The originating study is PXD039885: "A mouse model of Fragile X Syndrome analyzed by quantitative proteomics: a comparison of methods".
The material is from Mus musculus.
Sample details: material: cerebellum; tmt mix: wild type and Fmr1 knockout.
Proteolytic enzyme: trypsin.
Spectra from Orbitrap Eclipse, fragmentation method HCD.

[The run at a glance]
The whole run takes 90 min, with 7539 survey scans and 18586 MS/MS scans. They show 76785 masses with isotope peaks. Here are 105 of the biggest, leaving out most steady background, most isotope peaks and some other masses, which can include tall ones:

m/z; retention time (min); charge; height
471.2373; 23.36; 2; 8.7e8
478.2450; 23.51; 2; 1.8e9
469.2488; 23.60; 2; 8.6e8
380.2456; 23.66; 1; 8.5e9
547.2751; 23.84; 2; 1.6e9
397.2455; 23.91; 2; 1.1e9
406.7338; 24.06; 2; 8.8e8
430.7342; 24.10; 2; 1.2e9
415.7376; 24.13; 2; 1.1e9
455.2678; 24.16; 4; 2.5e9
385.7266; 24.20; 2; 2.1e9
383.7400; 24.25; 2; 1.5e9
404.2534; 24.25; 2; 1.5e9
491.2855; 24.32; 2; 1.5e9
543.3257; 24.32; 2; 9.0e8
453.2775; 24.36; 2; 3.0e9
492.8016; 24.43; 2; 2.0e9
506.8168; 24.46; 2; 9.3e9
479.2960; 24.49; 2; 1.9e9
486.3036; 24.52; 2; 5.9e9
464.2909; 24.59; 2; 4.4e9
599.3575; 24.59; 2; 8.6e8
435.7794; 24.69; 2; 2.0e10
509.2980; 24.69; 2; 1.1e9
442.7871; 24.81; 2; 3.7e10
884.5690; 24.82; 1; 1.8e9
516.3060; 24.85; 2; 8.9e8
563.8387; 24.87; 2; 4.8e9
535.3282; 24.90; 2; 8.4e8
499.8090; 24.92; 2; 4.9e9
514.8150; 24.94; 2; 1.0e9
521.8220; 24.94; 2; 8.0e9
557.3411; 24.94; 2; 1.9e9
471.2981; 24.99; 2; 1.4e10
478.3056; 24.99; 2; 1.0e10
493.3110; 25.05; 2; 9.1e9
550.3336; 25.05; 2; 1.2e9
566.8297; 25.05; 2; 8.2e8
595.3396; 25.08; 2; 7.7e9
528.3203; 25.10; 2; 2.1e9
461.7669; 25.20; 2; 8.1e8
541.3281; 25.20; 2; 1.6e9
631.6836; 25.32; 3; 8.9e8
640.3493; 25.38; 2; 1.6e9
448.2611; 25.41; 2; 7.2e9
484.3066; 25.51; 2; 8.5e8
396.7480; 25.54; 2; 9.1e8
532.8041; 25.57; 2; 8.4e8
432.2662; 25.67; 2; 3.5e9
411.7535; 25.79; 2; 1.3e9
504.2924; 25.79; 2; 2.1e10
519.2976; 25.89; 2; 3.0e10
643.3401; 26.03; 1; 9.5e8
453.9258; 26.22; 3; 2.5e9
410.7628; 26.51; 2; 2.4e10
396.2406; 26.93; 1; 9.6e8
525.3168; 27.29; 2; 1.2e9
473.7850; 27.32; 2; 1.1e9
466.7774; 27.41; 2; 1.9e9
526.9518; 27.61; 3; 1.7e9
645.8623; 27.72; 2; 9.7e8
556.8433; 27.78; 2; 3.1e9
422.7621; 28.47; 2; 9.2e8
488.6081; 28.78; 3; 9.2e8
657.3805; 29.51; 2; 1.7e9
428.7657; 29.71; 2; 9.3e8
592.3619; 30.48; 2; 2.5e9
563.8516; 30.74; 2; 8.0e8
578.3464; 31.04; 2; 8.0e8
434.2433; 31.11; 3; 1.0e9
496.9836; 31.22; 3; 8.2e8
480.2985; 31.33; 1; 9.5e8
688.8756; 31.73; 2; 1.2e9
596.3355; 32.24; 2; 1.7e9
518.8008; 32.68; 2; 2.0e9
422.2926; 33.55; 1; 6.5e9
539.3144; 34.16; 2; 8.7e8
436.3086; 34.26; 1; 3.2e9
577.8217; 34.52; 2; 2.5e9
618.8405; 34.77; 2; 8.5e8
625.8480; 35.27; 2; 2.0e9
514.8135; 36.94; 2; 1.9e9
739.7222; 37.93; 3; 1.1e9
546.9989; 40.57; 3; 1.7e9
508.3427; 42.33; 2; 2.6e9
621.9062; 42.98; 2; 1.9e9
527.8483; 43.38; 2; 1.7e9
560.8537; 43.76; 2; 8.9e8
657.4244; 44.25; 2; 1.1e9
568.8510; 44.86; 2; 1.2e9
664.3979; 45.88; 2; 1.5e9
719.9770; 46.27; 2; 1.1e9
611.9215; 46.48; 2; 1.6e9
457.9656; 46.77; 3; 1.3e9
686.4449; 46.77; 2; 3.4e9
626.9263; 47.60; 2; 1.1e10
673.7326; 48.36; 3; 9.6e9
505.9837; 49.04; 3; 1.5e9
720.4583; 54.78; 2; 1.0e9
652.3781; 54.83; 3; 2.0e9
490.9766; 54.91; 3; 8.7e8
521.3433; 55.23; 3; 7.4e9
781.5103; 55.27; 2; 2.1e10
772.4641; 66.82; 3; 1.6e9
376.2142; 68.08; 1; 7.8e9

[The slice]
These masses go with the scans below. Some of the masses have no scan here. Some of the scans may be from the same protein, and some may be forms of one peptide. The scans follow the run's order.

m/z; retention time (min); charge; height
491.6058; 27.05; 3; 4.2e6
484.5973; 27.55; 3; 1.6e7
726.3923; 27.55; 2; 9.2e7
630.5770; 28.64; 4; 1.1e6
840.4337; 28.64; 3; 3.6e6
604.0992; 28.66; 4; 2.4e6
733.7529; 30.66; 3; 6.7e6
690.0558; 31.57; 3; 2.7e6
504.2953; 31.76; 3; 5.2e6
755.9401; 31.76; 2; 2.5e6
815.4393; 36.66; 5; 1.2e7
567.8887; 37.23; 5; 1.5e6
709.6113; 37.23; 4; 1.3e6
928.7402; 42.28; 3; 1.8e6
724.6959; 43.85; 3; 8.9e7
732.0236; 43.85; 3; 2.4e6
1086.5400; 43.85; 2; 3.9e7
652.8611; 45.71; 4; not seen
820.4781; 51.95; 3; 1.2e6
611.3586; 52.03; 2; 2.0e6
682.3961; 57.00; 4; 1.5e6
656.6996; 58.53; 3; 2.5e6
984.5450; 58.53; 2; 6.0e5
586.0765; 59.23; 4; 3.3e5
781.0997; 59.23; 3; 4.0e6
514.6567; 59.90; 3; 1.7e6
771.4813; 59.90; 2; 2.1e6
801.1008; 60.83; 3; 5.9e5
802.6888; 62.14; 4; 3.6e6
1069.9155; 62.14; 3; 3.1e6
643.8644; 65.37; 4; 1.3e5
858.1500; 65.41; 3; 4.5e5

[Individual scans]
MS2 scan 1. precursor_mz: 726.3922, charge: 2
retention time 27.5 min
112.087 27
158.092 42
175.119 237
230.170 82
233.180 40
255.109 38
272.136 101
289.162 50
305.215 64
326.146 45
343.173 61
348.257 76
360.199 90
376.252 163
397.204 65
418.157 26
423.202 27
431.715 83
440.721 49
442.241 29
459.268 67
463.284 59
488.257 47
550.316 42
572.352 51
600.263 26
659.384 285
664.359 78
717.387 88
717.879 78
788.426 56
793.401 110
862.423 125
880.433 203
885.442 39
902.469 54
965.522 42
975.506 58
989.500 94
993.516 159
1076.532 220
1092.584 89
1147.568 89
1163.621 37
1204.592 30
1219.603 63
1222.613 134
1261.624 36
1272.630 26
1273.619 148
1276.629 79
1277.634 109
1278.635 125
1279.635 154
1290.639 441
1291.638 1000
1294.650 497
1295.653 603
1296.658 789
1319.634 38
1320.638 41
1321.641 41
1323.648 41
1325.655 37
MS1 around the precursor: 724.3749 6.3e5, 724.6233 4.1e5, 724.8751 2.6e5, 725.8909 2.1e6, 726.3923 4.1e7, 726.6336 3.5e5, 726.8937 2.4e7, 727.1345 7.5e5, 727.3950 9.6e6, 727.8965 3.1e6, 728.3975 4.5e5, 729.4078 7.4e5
First choice: [+304.2071]-ASSNESLVANR, 99%
Interpreted peaks: 112.087 is imm R-NH3, 158.092 is y1-NH3+, 175.119 is y1+, 272.136 is y2-NH3+, 289.162 is y2+, 305.215 is intact tag, 343.173 is y3-NH3+, 348.257 is a1+, 360.199 is y3+, 376.252 is b1+, 418.157 is internal SSNE, 442.241 is y4-NH3+, 459.268 is y4+, 463.284 is b2+, 550.316 is b3+, 572.352 is y5+, 659.384 is y6+, 664.359 is b4+, 717.387 is p-H2O++, 717.879 is p-NH3++, 788.426 is y7+, 793.401 is b5+, 862.423 is b6-H2O+, 880.433 is b6+, 885.442 is y8-NH3+, 902.469 is y8+, 965.522 is a7+, 975.506 is b7-H2O+, 989.500 is y9+, 993.516 is b7+, 1076.532 is y10+, 1092.584 is b8+, 1163.621 is b9+

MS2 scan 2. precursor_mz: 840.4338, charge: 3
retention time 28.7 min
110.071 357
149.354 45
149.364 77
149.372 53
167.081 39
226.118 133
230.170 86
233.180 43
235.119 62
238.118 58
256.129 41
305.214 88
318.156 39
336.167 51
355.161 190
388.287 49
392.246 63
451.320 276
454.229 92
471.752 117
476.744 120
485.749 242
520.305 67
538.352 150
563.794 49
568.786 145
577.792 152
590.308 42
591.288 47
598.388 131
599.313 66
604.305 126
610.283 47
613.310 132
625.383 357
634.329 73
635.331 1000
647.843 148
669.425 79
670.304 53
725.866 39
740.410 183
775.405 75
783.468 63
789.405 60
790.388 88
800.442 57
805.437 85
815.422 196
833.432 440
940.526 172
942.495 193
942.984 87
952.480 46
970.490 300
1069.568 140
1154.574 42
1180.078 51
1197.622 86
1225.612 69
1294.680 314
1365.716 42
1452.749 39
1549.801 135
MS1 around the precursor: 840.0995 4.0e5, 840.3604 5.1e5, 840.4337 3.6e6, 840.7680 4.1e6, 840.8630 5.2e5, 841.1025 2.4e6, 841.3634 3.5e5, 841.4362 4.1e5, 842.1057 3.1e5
First choice: [+304.2071]-SQDPTHPSAPQEVTDSSK[+304.2071], 99%
Interpreted peaks: 110.071 is imm H, 226.118 is internal PQ, 235.119 is internal HP, 238.118 is internal PSA-H2O, 256.129 is internal PSA, 305.214 is intact tag, 318.156 is internal PTH-H2O, 336.167 is internal PTH, 355.161 is internal PQE, 392.246 is b1+, 451.320 is y1+, 454.229 is internal PQEV, 476.744 is b6-H2O++, 485.749 is b6++, 520.305 is b2+, 538.352 is y2+, 568.786 is b8-H2O++, 577.792 is b8++, 590.308 is y8-H2O++, 591.288 is internal PTHPSA, 599.313 is y8++, 604.305 is b9-H2O++, 610.283 is internal PSAPQE, 613.310 is b9++, 625.383 is y3+, 635.331 is b3+, 647.843 is y9++, 670.304 is internal PQEVTD, 725.866 is b11++, 740.410 is y4+, 775.405 is y12++, 790.388 is b12++, 805.437 is a5+, 815.422 is b5-H2O+, 833.432 is b5+, 940.526 is y6+, 942.495 is a6+, 942.984 is y15++, 952.480 is b6-H2O+, 970.490 is b6+, 1069.568 is y7+, 1154.574 is b8+, 1197.622 is y8+, 1225.612 is b9+, 1294.680 is y9+, 1365.716 is y10+, 1452.749 is y11+, 1549.801 is y12+

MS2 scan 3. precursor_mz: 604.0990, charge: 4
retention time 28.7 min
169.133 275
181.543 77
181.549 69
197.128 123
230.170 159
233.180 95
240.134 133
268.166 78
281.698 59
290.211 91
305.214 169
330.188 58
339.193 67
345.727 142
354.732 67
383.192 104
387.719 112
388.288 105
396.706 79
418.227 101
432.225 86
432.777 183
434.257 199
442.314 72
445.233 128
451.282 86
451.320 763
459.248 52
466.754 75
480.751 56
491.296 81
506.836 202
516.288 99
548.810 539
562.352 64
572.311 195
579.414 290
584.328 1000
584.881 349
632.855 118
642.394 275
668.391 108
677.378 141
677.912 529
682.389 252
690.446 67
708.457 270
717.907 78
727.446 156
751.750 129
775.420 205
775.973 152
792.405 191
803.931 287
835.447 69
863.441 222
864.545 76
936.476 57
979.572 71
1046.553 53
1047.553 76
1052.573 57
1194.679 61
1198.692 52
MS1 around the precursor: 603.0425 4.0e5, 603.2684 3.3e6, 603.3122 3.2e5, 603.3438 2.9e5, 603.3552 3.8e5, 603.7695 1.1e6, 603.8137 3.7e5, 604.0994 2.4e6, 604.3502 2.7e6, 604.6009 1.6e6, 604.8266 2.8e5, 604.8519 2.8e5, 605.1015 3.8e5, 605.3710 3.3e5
First choice: EK[+304.2071]DDAPVADGVEK[+304.2071]K[+304.2071], 99%
Interpreted peaks: 268.166 is internal APV, 305.214 is intact tag, 330.188 is b3-H2O++, 339.193 is b3++, 383.192 is internal DAPV, 396.706 is b4++, 432.225 is b5++, 442.314 is y2++, 451.320 is y1+, 480.751 is b6++, 506.836 is y3++, 562.352 is b2+, 584.881 is y5++, 642.394 is y6++, 677.378 is b3+, 677.912 is y7++, 727.446 is y8++, 775.973 is y9++, 792.405 is b4+, 835.447 is a5+, 863.441 is b5+

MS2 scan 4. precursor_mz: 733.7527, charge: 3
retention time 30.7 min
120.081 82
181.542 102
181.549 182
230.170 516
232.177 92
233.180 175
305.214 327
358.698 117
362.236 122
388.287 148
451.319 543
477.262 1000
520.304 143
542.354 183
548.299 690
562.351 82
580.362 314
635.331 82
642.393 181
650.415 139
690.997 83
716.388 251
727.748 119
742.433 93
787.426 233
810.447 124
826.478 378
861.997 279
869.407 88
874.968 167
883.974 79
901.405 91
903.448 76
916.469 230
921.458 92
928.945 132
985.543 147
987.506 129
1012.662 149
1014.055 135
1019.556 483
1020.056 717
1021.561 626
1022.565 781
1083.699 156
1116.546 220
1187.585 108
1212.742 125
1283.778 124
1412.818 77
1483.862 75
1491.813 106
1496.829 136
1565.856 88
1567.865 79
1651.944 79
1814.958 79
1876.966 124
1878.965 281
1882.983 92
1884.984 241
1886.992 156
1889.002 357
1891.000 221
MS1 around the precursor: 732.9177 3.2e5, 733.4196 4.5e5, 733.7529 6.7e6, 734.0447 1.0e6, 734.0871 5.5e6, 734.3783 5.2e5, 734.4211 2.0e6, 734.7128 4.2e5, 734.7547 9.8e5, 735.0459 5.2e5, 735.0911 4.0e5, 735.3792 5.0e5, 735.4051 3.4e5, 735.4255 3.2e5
First choice: [+304.2071]-GDAPAAEAEAK[+304.2071]EK[+304.2071], 99%
Interpreted peaks: 305.214 is intact tag, 362.236 is b1+, 451.319 is y1+, 477.262 is b2+, 520.304 is a3+, 542.354 is y4++, 548.299 is b3+, 562.351 is y2-H2O+, 580.362 is y2+, 642.393 is y6++, 716.388 is b5+, 727.748 is p-H2O+++, 742.433 is y8++, 787.426 is b6+, 810.447 is b11++, 826.478 is y10++, 861.997 is y11++, 874.968 is b12++, 916.469 is b7+, 987.506 is b8+, 1012.662 is y3+, 1083.699 is y4+, 1116.546 is b9+, 1187.585 is b10+, 1212.742 is y5+, 1283.778 is y6+, 1412.818 is y7+, 1483.862 is y8+, 1651.944 is y10+

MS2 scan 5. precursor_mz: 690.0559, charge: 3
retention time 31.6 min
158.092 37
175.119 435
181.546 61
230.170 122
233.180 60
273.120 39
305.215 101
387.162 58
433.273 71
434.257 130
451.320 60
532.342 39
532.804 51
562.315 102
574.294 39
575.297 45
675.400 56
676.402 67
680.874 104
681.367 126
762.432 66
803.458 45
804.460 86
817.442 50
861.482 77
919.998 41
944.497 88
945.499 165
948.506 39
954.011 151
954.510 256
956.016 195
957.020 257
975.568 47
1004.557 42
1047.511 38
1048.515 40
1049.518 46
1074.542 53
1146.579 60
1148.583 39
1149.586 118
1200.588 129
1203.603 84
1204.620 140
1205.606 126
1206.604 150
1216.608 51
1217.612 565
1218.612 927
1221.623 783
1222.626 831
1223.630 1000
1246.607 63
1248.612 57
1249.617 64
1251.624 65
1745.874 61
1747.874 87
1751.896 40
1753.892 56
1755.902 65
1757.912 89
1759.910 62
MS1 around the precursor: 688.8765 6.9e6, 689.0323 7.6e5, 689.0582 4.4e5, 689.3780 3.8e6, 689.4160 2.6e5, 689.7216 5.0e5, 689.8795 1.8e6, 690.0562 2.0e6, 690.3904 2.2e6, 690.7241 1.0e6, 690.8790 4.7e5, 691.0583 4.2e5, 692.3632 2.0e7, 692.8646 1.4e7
First choice: [+304.2071]-QVTELEAEREQK[+304.2071], 90%
Interpreted peaks: 305.215 is intact tag, 433.273 is b1+, 451.320 is y1+, 532.342 is b2+, 532.804 is y6++, 680.874 is b9++, 762.432 is b4+, 1004.557 is b6+

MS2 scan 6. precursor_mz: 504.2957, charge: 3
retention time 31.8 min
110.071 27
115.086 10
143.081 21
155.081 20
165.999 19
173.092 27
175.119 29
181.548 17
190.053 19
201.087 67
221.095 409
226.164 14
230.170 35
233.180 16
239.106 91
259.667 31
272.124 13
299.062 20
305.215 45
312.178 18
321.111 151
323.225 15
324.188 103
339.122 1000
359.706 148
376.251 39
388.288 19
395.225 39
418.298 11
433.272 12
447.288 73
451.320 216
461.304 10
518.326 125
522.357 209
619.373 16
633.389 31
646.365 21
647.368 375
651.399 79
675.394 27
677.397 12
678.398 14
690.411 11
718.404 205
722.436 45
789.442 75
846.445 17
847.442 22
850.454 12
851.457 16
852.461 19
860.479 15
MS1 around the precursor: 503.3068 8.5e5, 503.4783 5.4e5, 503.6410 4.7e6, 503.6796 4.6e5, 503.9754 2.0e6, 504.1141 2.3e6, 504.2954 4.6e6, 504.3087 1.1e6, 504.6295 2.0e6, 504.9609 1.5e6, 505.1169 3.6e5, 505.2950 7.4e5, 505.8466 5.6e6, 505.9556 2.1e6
First choice: [+304.2071]-AAAEAAAEAK[+304.2071], 99%
Interpreted peaks: 226.164 is y1++, 272.124 is internal AAE, 305.215 is intact tag, 376.251 is b1+, 447.288 is b2+, 451.320 is y1+, 518.326 is b3+, 522.357 is y2+, 619.373 is a4+, 633.389 is y3-H2O+, 647.368 is b4+, 651.399 is y3+, 690.411 is a5+, 718.404 is b5+, 722.436 is y4+, 789.442 is b6+, 860.479 is b7+

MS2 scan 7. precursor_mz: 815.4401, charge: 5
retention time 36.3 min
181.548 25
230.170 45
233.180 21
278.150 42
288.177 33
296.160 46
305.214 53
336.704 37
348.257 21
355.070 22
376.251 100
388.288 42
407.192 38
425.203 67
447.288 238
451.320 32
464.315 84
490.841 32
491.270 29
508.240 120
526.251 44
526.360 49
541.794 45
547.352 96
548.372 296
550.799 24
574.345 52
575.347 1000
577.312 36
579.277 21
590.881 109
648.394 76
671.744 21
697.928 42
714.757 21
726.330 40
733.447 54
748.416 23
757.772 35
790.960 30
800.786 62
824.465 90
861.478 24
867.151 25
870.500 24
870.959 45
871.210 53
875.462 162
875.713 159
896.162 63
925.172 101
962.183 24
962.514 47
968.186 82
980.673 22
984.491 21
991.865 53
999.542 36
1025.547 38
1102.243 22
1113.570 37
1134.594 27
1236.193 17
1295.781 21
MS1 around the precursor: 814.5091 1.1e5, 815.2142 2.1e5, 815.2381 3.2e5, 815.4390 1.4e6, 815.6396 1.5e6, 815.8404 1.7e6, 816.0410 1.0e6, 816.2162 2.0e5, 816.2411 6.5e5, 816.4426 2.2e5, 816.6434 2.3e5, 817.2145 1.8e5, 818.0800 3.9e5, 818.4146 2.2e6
First choice: [+304.2071]-AAQPPTETAESSQAEEEK[+304.2071]DAVDEAK[+304.2071]PK[+304.2071], 99%
Interpreted peaks: 278.150 is internal PPT-H2O, 296.160 is internal PPT, 305.214 is intact tag, 348.257 is a1+, 376.251 is b1+, 425.203 is internal PPTE, 447.288 is b2+, 451.320 is y1+, 490.841 is y3++, 526.251 is internal PPTET, 526.360 is y4++, 547.352 is a3+, 548.372 is y2+, 575.347 is b3+, 590.881 is y5++, 648.394 is y6++, 671.744 is y10+++, 697.928 is y7++, 714.757 is y11+++, 733.447 is y8++, 748.416 is internal EK[+304.2071]DA, 757.772 is y12+++, 790.960 is y9++, 800.786 is y13+++, 824.465 is y14+++, 867.151 is y15+++, 870.500 is b6+, 896.162 is y16+++, 925.172 is y17+++, 968.186 is y18+++, 980.673 is y3+, 991.865 is y19+++, 999.542 is b7+, 1025.547 is y20+++, 1102.243 is y22+++, 1134.594 is y23+++, 1236.193 is y14++, 1295.781 is y6+

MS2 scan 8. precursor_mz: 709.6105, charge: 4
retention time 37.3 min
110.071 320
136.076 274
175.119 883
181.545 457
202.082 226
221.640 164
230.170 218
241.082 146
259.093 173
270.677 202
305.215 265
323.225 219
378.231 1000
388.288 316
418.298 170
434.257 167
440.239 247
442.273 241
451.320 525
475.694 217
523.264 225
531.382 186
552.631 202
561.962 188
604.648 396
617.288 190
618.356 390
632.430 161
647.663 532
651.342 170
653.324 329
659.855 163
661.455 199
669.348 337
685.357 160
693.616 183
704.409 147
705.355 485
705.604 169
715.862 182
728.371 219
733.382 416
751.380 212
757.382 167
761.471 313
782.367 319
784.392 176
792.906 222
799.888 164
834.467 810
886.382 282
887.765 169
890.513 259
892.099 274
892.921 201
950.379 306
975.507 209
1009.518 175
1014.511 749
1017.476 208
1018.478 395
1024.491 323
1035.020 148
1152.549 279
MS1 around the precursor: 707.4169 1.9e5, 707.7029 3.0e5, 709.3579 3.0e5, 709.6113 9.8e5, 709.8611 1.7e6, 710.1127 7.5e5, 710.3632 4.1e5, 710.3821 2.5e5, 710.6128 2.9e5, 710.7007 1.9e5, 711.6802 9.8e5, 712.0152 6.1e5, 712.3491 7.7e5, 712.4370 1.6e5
First choice: [+304.2071]-ERELSQRDEHVQELESYIDR, 99%
Interpreted peaks: 110.071 is imm H, 136.076 is imm Y, 175.119 is y1+, 305.215 is intact tag, 434.257 is b1+, 440.239 is b8+++, 561.962 is b11+++, 604.648 is b12+++, 647.663 is b13+++, 651.342 is b8-NH3++, 653.324 is y5+, 659.855 is b8++, 685.357 is b14+++, 705.355 is p-NH3++++, 705.604 is p-NH3++++ isotope, 715.862 is b9-NH3++, 728.371 is b15+++, 757.382 is b16+++, 782.367 is y6+, 784.392 is b10-NH3++, 792.906 is b10++, 887.765 is b19+++, 1024.491 is y8+, 1152.549 is y9+

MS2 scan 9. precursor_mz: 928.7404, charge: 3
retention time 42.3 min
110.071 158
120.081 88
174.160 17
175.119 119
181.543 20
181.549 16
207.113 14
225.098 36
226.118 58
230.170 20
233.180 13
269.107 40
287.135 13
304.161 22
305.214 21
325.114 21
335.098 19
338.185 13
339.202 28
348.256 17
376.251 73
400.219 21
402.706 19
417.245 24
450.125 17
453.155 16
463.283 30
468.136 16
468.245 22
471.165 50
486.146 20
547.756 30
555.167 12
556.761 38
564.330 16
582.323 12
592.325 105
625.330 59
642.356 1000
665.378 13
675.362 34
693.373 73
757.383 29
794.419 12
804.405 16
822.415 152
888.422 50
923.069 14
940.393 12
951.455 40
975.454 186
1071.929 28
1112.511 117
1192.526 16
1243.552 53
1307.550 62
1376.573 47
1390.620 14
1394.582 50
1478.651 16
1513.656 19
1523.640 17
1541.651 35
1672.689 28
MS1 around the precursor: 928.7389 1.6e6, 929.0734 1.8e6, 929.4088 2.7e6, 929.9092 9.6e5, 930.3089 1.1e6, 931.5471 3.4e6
First choice: [+304.2071]-ASETEEN[-17.0265]GSDSFMHSMDPQLER, 70%
Interpreted peaks: 110.071 is imm H, 120.081 is imm F, 175.119 is y1+, 225.098 is internal HS, 226.118 is internal PQ, 269.107 is internal MH, 287.135 is y2-NH3+, 304.161 is y2+, 305.214 is intact tag, 339.202 is internal PQL, 348.256 is a1+, 376.251 is b1+, 400.219 is y3-NH3+, 417.245 is y3+, 463.283 is b2+, 468.245 is internal PQLE, 471.165 is internal HSMD, 547.756 is y9-H2O++, 556.761 is y9++, 564.330 is a3+, 592.325 is b3+, 625.330 is y5-NH3+, 642.356 is y5+, 665.378 is a4+, 675.362 is b4-H2O+, 693.373 is b4+, 757.383 is y6+, 794.419 is a5+, 804.405 is b5-H2O+, 822.415 is b5+, 888.422 is y7+, 923.069 is p-NH3+++, 951.455 is b6+, 975.454 is y8+, 1071.929 is b17++, 1112.511 is y9+, 1192.526 is b9+, 1243.552 is y10+, 1307.550 is b10+, 1376.573 is b11-H2O+, 1390.620 is y11+, 1394.582 is b11+, 1513.656 is a12+, 1523.640 is b12-H2O+, 1541.651 is b12+, 1672.689 is b13+

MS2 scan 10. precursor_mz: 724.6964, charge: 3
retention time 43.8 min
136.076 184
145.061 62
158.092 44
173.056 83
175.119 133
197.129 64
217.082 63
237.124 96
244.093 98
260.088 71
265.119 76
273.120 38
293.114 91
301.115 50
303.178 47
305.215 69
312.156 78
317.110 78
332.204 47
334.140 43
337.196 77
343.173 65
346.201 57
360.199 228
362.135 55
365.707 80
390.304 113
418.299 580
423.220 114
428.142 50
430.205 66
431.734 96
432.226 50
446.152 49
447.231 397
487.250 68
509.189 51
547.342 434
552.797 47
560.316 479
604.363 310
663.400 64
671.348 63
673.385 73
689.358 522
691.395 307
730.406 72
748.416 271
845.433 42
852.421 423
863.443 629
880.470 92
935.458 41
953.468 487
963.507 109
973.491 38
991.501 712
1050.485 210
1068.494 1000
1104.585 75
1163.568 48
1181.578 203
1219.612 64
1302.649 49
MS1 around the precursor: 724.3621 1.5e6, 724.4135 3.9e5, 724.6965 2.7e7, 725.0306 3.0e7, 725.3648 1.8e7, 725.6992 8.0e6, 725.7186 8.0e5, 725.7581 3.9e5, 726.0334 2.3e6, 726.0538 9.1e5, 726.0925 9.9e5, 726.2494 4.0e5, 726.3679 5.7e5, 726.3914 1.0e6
First choice: [+304.2071]-IEGSGDQIDTYELSGGAR, 99%
Interpreted peaks: 136.076 is imm Y, 145.061 is internal GS, 158.092 is y1-NH3+, 173.056 is internal GD, 175.119 is y1+, 217.082 is internal DT, 237.124 is internal TY-CO, 244.093 is internal DQ, 260.088 is internal SGD, 265.119 is internal TY, 273.120 is internal SGGA, 293.114 is internal YE, 301.115 is internal GDQ, 303.178 is y3+, 305.215 is intact tag, 317.110 is internal GSGD, 343.173 is y4-NH3+, 360.199 is y4+, 390.304 is a1+, 418.299 is b1+, 430.205 is y5-NH3+, 447.231 is y5+, 509.189 is internal DTYE, 547.342 is b2+, 560.316 is y6+, 604.363 is b3+, 663.400 is a4+, 671.348 is y7-H2O+, 673.385 is b4-H2O+, 689.358 is y7+, 691.395 is b4+, 730.406 is b5-H2O+, 748.416 is b5+, 845.433 is b6-H2O+, 852.421 is y8+, 863.443 is b6+, 935.458 is y9-H2O+, 953.468 is y9+, 963.507 is a7+, 973.491 is b7-H2O+, 991.501 is b7+, 1050.485 is y10-H2O+, 1068.494 is y10+, 1104.585 is b8+, 1163.568 is y11-H2O+, 1181.578 is y11+, 1219.612 is b9+, 1302.649 is b10-H2O+

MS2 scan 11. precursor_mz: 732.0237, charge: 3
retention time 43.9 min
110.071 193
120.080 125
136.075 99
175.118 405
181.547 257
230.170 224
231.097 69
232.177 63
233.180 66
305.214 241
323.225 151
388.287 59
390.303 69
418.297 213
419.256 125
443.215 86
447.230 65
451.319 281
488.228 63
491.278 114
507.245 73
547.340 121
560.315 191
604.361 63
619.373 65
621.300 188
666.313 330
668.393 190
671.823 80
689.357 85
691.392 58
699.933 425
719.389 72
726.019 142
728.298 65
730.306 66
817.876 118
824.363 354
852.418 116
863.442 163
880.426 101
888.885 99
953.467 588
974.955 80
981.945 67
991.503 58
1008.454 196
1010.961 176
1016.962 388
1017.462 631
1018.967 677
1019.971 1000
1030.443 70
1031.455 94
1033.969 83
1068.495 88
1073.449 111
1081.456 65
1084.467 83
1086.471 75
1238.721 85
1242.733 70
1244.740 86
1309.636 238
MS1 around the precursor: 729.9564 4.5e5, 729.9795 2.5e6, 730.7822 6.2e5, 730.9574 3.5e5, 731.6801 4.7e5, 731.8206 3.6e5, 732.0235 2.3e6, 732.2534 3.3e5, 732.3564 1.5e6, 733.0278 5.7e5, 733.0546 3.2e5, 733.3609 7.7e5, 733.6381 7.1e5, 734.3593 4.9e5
First choice: no reliable match

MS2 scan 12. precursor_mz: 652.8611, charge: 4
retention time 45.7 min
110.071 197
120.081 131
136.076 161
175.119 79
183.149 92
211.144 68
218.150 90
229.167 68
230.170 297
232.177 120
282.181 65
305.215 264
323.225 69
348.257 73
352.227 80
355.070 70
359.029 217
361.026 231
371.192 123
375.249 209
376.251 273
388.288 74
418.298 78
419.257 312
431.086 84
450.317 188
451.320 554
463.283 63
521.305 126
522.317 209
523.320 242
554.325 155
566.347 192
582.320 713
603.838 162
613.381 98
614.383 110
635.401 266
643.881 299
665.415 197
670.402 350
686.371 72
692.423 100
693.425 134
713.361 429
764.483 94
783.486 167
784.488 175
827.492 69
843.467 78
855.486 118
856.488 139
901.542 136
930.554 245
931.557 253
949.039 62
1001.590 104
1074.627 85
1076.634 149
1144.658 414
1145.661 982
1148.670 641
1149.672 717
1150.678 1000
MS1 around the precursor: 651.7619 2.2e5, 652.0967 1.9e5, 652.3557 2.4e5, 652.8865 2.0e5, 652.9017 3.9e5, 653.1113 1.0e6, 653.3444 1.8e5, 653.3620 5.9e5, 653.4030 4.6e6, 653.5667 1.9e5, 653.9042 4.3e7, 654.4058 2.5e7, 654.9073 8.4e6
First choice: [+304.2071]-NYMPLAFSQHTIHVVDK[+304.2071], 99%
Interpreted peaks: 110.071 is imm H, 120.081 is imm F, 136.076 is imm Y, 282.181 is internal PLA, 305.215 is intact tag, 419.257 is b1+, 451.320 is y1+, 554.325 is a2+, 566.347 is y2+, 582.320 is b2+, 665.415 is y3+, 713.361 is b3+, 764.483 is y4+, 843.467 is y12++, 901.542 is y5+

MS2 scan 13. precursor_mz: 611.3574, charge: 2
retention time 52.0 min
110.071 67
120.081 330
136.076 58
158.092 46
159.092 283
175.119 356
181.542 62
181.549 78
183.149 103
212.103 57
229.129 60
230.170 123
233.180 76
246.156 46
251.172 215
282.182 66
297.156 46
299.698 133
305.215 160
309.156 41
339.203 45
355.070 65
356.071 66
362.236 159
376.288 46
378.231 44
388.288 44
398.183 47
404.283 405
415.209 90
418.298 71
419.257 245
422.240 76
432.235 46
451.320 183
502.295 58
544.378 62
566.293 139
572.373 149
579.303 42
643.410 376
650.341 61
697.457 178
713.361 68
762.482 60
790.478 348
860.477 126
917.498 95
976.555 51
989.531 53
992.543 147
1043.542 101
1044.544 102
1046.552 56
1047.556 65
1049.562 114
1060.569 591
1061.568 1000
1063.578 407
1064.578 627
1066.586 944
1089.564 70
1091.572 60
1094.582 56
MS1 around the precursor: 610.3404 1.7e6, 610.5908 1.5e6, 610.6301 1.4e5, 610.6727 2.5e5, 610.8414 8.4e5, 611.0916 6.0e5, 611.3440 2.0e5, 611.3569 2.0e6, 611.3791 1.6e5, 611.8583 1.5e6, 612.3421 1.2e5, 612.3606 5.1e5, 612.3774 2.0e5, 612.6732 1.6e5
First choice: [+304.2071]-GPIAFWAR, 99%
Interpreted peaks: 120.081 is imm F, 158.092 is y1-NH3+, 159.092 is imm W, 175.119 is y1+, 229.129 is y2-NH3+, 246.156 is y2+, 282.182 is internal PIA, 305.215 is intact tag, 362.236 is b1+, 415.209 is y3-NH3+, 432.235 is y3+, 544.378 is a3+, 572.373 is b3+, 579.303 is y4+, 643.410 is b4+, 650.341 is y5+, 762.482 is a5+, 790.478 is b5+, 860.477 is y7+, 976.555 is b6+

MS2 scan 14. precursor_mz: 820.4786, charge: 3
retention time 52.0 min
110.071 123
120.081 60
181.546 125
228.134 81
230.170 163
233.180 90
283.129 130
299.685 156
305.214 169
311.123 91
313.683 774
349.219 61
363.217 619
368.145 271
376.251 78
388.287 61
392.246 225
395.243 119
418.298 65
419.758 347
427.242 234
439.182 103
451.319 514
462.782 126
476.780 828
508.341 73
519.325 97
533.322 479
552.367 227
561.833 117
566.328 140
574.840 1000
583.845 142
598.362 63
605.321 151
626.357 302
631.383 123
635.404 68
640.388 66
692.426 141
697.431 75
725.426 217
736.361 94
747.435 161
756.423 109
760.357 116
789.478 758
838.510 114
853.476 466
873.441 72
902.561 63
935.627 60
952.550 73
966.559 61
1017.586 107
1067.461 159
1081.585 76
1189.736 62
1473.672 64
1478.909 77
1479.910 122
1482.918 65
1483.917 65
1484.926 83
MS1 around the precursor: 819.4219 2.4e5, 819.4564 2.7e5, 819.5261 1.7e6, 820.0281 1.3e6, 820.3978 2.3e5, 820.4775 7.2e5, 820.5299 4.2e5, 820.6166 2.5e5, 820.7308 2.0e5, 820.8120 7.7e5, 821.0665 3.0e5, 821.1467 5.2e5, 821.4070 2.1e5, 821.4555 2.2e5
First choice: [+304.2071]-SPHVLNLTLVDLPGM[+15.9949]TK[+304.2071], 99%
Interpreted peaks: 110.071 is imm H, 228.134 is internal LN, 305.214 is intact tag, 313.683 is b3++, 363.217 is b4++, 392.246 is b1+, 395.243 is y5-CH4SO++, 419.758 is b5++, 427.242 is y5++, 451.319 is y1+, 476.780 is b6++, 533.322 is b7++, 552.367 is y2+, 574.840 is b8-H2O++, 583.845 is b8++, 598.362 is a3+, 626.357 is b3+, 631.383 is b9-H2O++, 635.404 is y3-CH4SO+, 640.388 is b9++, 692.426 is y4-CH4SO+, 697.431 is a4+, 725.426 is b4+, 747.435 is b11++, 756.423 is y4+, 789.478 is y5-CH4SO+, 838.510 is b5+, 853.476 is y5+, 902.561 is y6-CH4SO+, 952.550 is b6+, 966.559 is y6+, 1017.586 is y7-CH4SO+, 1081.585 is y7+

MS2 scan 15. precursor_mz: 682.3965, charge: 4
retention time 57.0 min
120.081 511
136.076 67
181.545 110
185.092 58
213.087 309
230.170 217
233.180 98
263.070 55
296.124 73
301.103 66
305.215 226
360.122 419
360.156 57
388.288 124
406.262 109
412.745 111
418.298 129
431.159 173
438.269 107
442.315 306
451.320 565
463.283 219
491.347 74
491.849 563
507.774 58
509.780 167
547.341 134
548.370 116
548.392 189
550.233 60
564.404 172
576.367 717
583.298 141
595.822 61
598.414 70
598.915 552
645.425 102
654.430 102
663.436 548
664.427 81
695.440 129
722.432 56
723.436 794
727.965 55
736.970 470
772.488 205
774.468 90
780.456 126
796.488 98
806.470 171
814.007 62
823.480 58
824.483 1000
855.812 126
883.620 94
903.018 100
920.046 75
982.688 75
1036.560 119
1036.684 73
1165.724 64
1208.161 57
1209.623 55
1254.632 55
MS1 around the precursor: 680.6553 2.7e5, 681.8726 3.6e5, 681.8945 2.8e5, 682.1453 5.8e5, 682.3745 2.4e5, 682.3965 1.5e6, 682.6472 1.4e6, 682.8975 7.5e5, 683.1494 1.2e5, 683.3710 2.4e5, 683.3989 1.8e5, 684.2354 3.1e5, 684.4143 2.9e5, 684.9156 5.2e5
First choice: [+304.2071]-TGLFTPDM[+15.9949]AFETIVK[+304.2071]K[+304.2071], 99%
Interpreted peaks: 120.081 is imm F, 185.092 is internal PD-CO, 213.087 is internal PD, 263.070 is internal DM[+15.9949], 305.215 is intact tag, 360.122 is internal PDM[+15.9949], 406.262 is b1+, 431.159 is internal PDM[+15.9949]A, 442.315 is y2++, 451.320 is y1+, 463.283 is b2+, 491.849 is y3++, 548.370 is a3+, 548.392 is y4++, 576.367 is b3+, 598.915 is y5++, 654.430 is y6-H2O++, 663.436 is y6++, 695.440 is a4+, 723.436 is b4+, 727.965 is y7-H2O++, 736.970 is y7++, 772.488 is y8++, 796.488 is a5+, 806.470 is b5-H2O+, 824.483 is b5+, 883.620 is y2+, 982.688 is y3+, 1036.560 is b7+, 1254.632 is b9+

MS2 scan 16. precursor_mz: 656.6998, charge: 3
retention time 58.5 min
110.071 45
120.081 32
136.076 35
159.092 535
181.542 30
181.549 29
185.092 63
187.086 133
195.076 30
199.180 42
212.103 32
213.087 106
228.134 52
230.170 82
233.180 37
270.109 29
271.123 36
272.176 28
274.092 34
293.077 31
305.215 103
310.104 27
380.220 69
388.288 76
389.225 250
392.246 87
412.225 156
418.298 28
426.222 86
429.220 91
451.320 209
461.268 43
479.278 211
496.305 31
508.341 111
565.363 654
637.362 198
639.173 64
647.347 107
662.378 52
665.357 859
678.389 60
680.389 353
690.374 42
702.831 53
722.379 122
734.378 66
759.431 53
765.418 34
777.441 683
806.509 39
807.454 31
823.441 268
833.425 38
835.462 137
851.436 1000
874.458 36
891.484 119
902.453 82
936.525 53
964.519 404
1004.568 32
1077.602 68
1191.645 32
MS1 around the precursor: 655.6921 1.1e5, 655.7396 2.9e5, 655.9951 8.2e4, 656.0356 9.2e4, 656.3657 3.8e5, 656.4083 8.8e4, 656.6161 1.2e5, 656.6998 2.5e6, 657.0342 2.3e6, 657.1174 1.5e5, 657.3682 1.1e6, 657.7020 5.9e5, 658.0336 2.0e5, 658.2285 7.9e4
First choice: [+304.2071]-SSWWIINPDGGK[+304.2071], 99%
Interpreted peaks: 159.092 is imm W, 185.092 is internal PD-CO, 212.103 is internal NP, 213.087 is internal PD, 228.134 is internal IN, 270.109 is internal PDG, 305.215 is intact tag, 380.220 is y5-H2O++, 389.225 is y5++, 392.246 is b1+, 451.320 is y1+, 461.268 is b2-H2O+, 479.278 is b2+, 508.341 is y2+, 565.363 is y3+, 637.362 is a3+, 647.347 is b3-H2O+, 662.378 is y4-H2O+, 665.357 is b3+, 680.389 is y4+, 759.431 is y5-H2O+, 777.441 is y5+, 823.441 is a4+, 833.425 is b4-H2O+, 851.436 is b4+, 874.458 is y6-NH3+, 891.484 is y6+, 936.525 is a5+, 964.519 is b5+, 1004.568 is y7+, 1077.602 is b6+, 1191.645 is b7+

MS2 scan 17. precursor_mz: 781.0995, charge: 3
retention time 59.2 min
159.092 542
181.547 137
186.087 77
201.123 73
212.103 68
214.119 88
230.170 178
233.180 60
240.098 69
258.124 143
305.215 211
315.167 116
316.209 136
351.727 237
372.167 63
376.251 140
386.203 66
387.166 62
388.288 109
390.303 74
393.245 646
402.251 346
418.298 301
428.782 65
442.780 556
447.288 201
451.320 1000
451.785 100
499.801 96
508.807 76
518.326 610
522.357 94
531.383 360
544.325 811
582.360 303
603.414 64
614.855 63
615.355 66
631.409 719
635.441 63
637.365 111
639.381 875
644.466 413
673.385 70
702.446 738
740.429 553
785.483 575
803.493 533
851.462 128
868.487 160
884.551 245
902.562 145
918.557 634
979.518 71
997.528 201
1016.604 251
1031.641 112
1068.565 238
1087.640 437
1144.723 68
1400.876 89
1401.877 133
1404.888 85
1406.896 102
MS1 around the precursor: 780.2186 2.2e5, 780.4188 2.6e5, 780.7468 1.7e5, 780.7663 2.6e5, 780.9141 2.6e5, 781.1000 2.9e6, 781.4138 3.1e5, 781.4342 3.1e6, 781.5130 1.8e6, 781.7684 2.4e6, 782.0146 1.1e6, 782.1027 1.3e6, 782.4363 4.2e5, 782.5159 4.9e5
First choice: [+304.2071]-AAALATVNAWAEQTGMK[+304.2071], 99%
Interpreted peaks: 159.092 is imm W, 186.087 is internal NA, 201.123 is internal TV, 214.119 is internal VN, 258.124 is internal AW, 305.215 is intact tag, 315.167 is internal TVN, 372.167 is internal NAW, 376.251 is b1+, 386.203 is internal ATVN, 387.166 is internal WAE, 447.288 is b2+, 451.320 is y1+, 518.326 is b3+, 582.360 is y2+, 603.414 is a4+, 631.409 is b4+, 639.381 is y3+, 702.446 is b5+, 740.429 is y4+, 785.483 is b6-H2O+, 803.493 is b6+, 851.462 is y5-NH3+, 868.487 is y5+, 884.551 is b7-H2O+, 902.562 is b7+, 979.518 is y6-H2O+, 997.528 is y6+, 1016.604 is b8+, 1068.565 is y7+, 1087.640 is b9+

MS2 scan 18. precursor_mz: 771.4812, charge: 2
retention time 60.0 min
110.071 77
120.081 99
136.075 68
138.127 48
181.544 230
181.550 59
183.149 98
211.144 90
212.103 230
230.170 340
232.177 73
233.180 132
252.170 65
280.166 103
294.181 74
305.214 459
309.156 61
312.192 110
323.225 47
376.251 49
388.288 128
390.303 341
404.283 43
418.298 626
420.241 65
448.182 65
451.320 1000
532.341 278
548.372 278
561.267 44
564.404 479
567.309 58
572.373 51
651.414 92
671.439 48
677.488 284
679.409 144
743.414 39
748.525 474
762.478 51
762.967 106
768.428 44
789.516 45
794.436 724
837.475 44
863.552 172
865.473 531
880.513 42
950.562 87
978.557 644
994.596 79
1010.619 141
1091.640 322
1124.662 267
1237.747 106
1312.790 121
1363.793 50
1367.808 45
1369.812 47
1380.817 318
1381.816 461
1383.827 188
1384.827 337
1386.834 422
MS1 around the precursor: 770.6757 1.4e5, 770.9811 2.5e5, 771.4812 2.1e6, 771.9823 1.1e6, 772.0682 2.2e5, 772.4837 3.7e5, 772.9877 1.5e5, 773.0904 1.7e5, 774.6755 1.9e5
First choice: [+304.2071]-INFDALLK[+304.2071], 99%
Interpreted peaks: 120.081 is imm F, 305.214 is intact tag, 390.303 is a1+, 418.298 is b1+, 448.182 is internal NFDA, 451.320 is y1+, 532.341 is b2+, 564.404 is y2+, 651.414 is a3+, 677.488 is y3+, 679.409 is b3+, 748.525 is y4+, 762.478 is p-H2O++, 762.967 is p-NH3++, 794.436 is b4+, 837.475 is a5+, 863.552 is y5+, 865.473 is b5+, 950.562 is a6+, 978.557 is b6+, 1010.619 is y6+, 1091.640 is b7+, 1124.662 is y7+

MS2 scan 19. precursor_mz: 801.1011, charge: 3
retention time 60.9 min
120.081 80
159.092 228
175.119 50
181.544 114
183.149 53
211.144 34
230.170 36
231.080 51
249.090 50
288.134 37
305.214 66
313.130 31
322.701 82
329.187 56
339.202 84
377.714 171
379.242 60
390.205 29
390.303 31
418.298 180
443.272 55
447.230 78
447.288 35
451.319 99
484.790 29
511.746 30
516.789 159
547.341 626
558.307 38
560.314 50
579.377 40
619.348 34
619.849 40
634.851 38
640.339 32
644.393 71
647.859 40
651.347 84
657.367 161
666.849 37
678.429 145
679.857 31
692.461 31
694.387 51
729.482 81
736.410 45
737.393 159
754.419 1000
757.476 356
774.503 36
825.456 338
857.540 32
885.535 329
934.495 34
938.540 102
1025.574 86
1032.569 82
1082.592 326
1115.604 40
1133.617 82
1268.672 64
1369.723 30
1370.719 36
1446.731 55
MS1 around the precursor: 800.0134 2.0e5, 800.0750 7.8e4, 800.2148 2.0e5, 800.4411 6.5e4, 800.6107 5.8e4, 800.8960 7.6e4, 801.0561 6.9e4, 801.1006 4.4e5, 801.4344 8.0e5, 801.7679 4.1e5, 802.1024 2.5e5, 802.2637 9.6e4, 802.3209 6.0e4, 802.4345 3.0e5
First choice: [+304.2071]-LEPLQM[+15.9949]TWGSLAPPLGNTR, 99%
Interpreted peaks: 159.092 is imm W, 175.119 is y1+, 183.149 is internal PL-CO, 211.144 is internal PL, 231.080 is internal M[+15.9949]T-H2O, 249.090 is internal M[+15.9949]T, 288.134 is internal TW, 305.214 is intact tag, 329.187 is y6++, 339.202 is internal PLQ, 377.714 is y7++, 390.205 is y3+, 390.303 is a1+, 418.298 is b1+, 447.230 is y4+, 547.341 is b2+, 560.314 is y5+, 640.339 is y6-NH3+, 644.393 is b3+, 657.367 is y6+, 729.482 is a4+, 736.410 is y7-H2O+, 737.393 is y7-NH3+, 754.419 is y7+, 757.476 is b4+, 825.456 is y8+, 857.540 is a5+, 885.535 is b5+, 938.540 is y9+, 1025.574 is y10+, 1032.569 is b6+, 1082.592 is y11+, 1115.604 is b7-H2O+, 1133.617 is b7+, 1268.672 is y12+, 1369.723 is y13+, 1370.719 is y13+ isotope, 1446.731 is b10-NH3+

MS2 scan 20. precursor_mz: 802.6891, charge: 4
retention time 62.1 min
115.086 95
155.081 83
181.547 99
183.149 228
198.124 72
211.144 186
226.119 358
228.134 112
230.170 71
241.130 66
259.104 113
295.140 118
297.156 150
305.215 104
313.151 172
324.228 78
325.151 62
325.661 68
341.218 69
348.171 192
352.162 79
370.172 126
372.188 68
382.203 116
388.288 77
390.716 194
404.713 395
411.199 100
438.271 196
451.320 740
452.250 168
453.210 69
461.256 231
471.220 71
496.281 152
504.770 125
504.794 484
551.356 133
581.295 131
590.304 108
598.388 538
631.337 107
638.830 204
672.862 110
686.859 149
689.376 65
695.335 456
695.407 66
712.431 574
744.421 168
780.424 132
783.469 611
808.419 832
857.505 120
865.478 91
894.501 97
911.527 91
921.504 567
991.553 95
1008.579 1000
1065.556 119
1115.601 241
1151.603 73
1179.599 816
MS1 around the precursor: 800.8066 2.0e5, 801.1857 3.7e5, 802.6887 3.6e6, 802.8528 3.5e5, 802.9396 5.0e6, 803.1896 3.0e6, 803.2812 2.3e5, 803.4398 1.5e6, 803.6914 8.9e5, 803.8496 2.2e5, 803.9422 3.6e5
First choice: [+304.2071]-M[+15.9949]ENILSGNPLLNLTGPSQPQANFK[+304.2071], 99%
Interpreted peaks: 155.081 is internal GP, 183.149 is internal PL-CO, 198.124 is internal QP-CO, 211.144 is internal PL, 226.119 is internal QP, 228.134 is internal NI, 259.104 is internal SGN, 295.140 is internal PSQ-H2O, 297.156 is internal PQA, 305.215 is intact tag, 313.151 is internal PSQ, 324.228 is internal PLL, 341.218 is internal NIL, 370.172 is internal GPSQ, 372.188 is internal LSGN, 411.199 is internal PQAN, 438.271 is internal NPLL, 451.320 is y1+, 452.250 is b1+, 496.281 is y6-NH3++, 504.794 is y6++, 551.356 is internal PLLNL, 581.295 is b2+, 598.388 is y2+, 631.337 is b3-CH4SO+, 689.376 is y10++, 695.335 is b3+, 695.407 is y3-NH3+, 712.431 is y3+, 744.421 is b4-CH4SO+, 780.424 is a4+, 783.469 is y4+, 808.419 is b4+, 857.505 is b5-CH4SO+, 894.501 is y5-NH3+, 911.527 is y5+, 921.504 is b5+, 991.553 is y6-NH3+, 1008.579 is y6+, 1065.556 is b7+, 1115.601 is b8-CH4SO+, 1151.603 is a8+, 1179.599 is b8+

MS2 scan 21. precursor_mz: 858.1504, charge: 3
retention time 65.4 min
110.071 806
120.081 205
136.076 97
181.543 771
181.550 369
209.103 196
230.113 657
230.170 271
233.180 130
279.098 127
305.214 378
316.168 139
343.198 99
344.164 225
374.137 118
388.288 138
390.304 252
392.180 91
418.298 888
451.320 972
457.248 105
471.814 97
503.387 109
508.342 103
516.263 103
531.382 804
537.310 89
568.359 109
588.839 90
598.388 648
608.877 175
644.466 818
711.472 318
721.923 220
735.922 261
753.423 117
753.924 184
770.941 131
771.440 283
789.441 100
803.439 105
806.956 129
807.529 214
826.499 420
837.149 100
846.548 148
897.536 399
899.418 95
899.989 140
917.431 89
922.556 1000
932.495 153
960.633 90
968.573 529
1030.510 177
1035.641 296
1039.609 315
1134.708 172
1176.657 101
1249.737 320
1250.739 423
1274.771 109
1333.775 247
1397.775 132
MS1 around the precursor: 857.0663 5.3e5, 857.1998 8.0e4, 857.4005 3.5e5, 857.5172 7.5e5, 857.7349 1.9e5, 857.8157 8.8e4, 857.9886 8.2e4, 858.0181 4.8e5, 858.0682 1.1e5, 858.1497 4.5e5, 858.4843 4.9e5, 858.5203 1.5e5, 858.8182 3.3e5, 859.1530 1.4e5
First choice: [+304.2071]-LIIYDIVDM[+15.9949]HAAADIFK[+304.2071], 99%
Interpreted peaks: 110.071 is imm H, 120.081 is imm F, 136.076 is imm Y, 209.103 is internal HA, 279.098 is internal YD, 305.214 is intact tag, 390.304 is a1+, 392.180 is internal IYD, 418.298 is b1+, 451.320 is y1+, 503.387 is a2+, 531.382 is b2+, 588.839 is y8++, 598.388 is y2+, 644.466 is b3+, 711.472 is y3+, 807.529 is b4+, 826.499 is y4+, 897.536 is y5+, 922.556 is b5+, 968.573 is y6+, 1035.641 is b6+, 1039.609 is y7+, 1134.708 is b7+, 1249.737 is b8+, 1250.739 is b8+ isotope

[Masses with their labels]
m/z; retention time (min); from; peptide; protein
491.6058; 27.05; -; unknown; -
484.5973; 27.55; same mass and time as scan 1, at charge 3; [+304.2071]-ASSNESLVANR; Tmpo
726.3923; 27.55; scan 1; [+304.2071]-ASSNESLVANR; Tmpo
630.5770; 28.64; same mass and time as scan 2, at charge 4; [+304.2071]-SQDPTHPSAPQEVTDSSK[+304.2071]; Ppp6r1
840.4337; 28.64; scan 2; [+304.2071]-SQDPTHPSAPQEVTDSSK[+304.2071]; Ppp6r1
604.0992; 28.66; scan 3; EK[+304.2071]DDAPVADGVEK[+304.2071]K[+304.2071]; Gap43
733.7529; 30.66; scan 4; [+304.2071]-GDAPAAEAEAK[+304.2071]EK[+304.2071]; Gap43
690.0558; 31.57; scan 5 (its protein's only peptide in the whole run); [+304.2071]-QVTELEAEREQK[+304.2071]; Tnip1 (rests on one peptide)
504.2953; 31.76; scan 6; [+304.2071]-AAAEAAAEAK[+304.2071]; Maged2
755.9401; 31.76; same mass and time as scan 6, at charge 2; [+304.2071]-AAAEAAAEAK[+304.2071]; Maged2
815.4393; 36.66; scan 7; [+304.2071]-AAQPPTETAESSQAEEEK[+304.2071]DAVDEAK[+304.2071]PK[+304.2071]; Gap43
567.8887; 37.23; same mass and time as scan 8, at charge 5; [+304.2071]-ERELSQRDEHVQELESYIDR; Rab11fip5
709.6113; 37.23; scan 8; [+304.2071]-ERELSQRDEHVQELESYIDR; Rab11fip5
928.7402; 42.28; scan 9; [+304.2071]-ASETEEN[-17.0265]GSDSFMHSMDPQLER (uncertain); Dnm1, if the peptide is right
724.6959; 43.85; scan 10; [+304.2071]-IEGSGDQIDTYELSGGAR; Dnm1
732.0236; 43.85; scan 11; unknown; -
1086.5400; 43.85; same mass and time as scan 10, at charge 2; [+304.2071]-IEGSGDQIDTYELSGGAR; Dnm1
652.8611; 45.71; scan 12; [+304.2071]-NYMPLAFSQHTIHVVDK[+304.2071]; Dctn4
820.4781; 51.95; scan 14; [+304.2071]-SPHVLNLTLVDLPGM[+15.9949]TK[+304.2071]; Dnm1
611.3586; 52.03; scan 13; [+304.2071]-GPIAFWAR; Maged2
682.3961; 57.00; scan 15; [+304.2071]-TGLFTPDM[+15.9949]AFETIVK[+304.2071]K[+304.2071]; Dnm1
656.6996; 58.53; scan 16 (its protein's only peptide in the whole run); [+304.2071]-SSWWIINPDGGK[+304.2071]; Foxo3 (rests on one peptide)
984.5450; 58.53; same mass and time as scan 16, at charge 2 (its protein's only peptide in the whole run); [+304.2071]-SSWWIINPDGGK[+304.2071]; Foxo3 (rests on one peptide)
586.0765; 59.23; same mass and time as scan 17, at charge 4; [+304.2071]-AAALATVNAWAEQTGMK[+304.2071]; Ckap5
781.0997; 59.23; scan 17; [+304.2071]-AAALATVNAWAEQTGMK[+304.2071]; Ckap5
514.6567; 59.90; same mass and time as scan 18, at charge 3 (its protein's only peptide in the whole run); [+304.2071]-INFDALLK[+304.2071]; Tmbim6 (rests on one peptide)
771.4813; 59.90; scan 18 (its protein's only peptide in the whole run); [+304.2071]-INFDALLK[+304.2071]; Tmbim6 (rests on one peptide)
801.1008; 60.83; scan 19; [+304.2071]-LEPLQM[+15.9949]TWGSLAPPLGNTR; Ppp6r1
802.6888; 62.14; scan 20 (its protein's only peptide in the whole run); [+304.2071]-M[+15.9949]ENILSGNPLLNLTGPSQPQANFK[+304.2071]; Cwc15 (rests on one peptide)
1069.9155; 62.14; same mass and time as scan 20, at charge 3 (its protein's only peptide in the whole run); [+304.2071]-M[+15.9949]ENILSGNPLLNLTGPSQPQANFK[+304.2071]; Cwc15 (rests on one peptide)
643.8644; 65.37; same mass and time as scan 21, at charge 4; [+304.2071]-LIIYDIVDM[+15.9949]HAAADIFK[+304.2071]; Stag1
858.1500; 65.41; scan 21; [+304.2071]-LIIYDIVDM[+15.9949]HAAADIFK[+304.2071]; Stag1

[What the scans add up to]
- Scans 2 and 19: 2 peptides of Serine/threonine-protein phosphatase 6 regulatory subunit 1 (Ppp6r1, Q7TSI3). These scans cover residues 337-355 and 750-767 of its 856 residues.
- Scans 3, 4 and 7: 3 peptides of Neuromodulin (Gap43, P06837). These scans cover residues 57-81 and 182-208 of its 227 residues.
- Scans 6 and 13: 2 peptides of Melanoma-associated antigen D1 (Maged2, Q9ER67). These scans cover residues 220-227 and 485-494 of its 616 residues.
- Scans 10, 14 and 15: 3 peptides of Dynamin-1 (Dnm1, P39053). These scans cover residues 126-142, 344-361 and 400-415 of its 867 residues. Scan 9 may belong here too.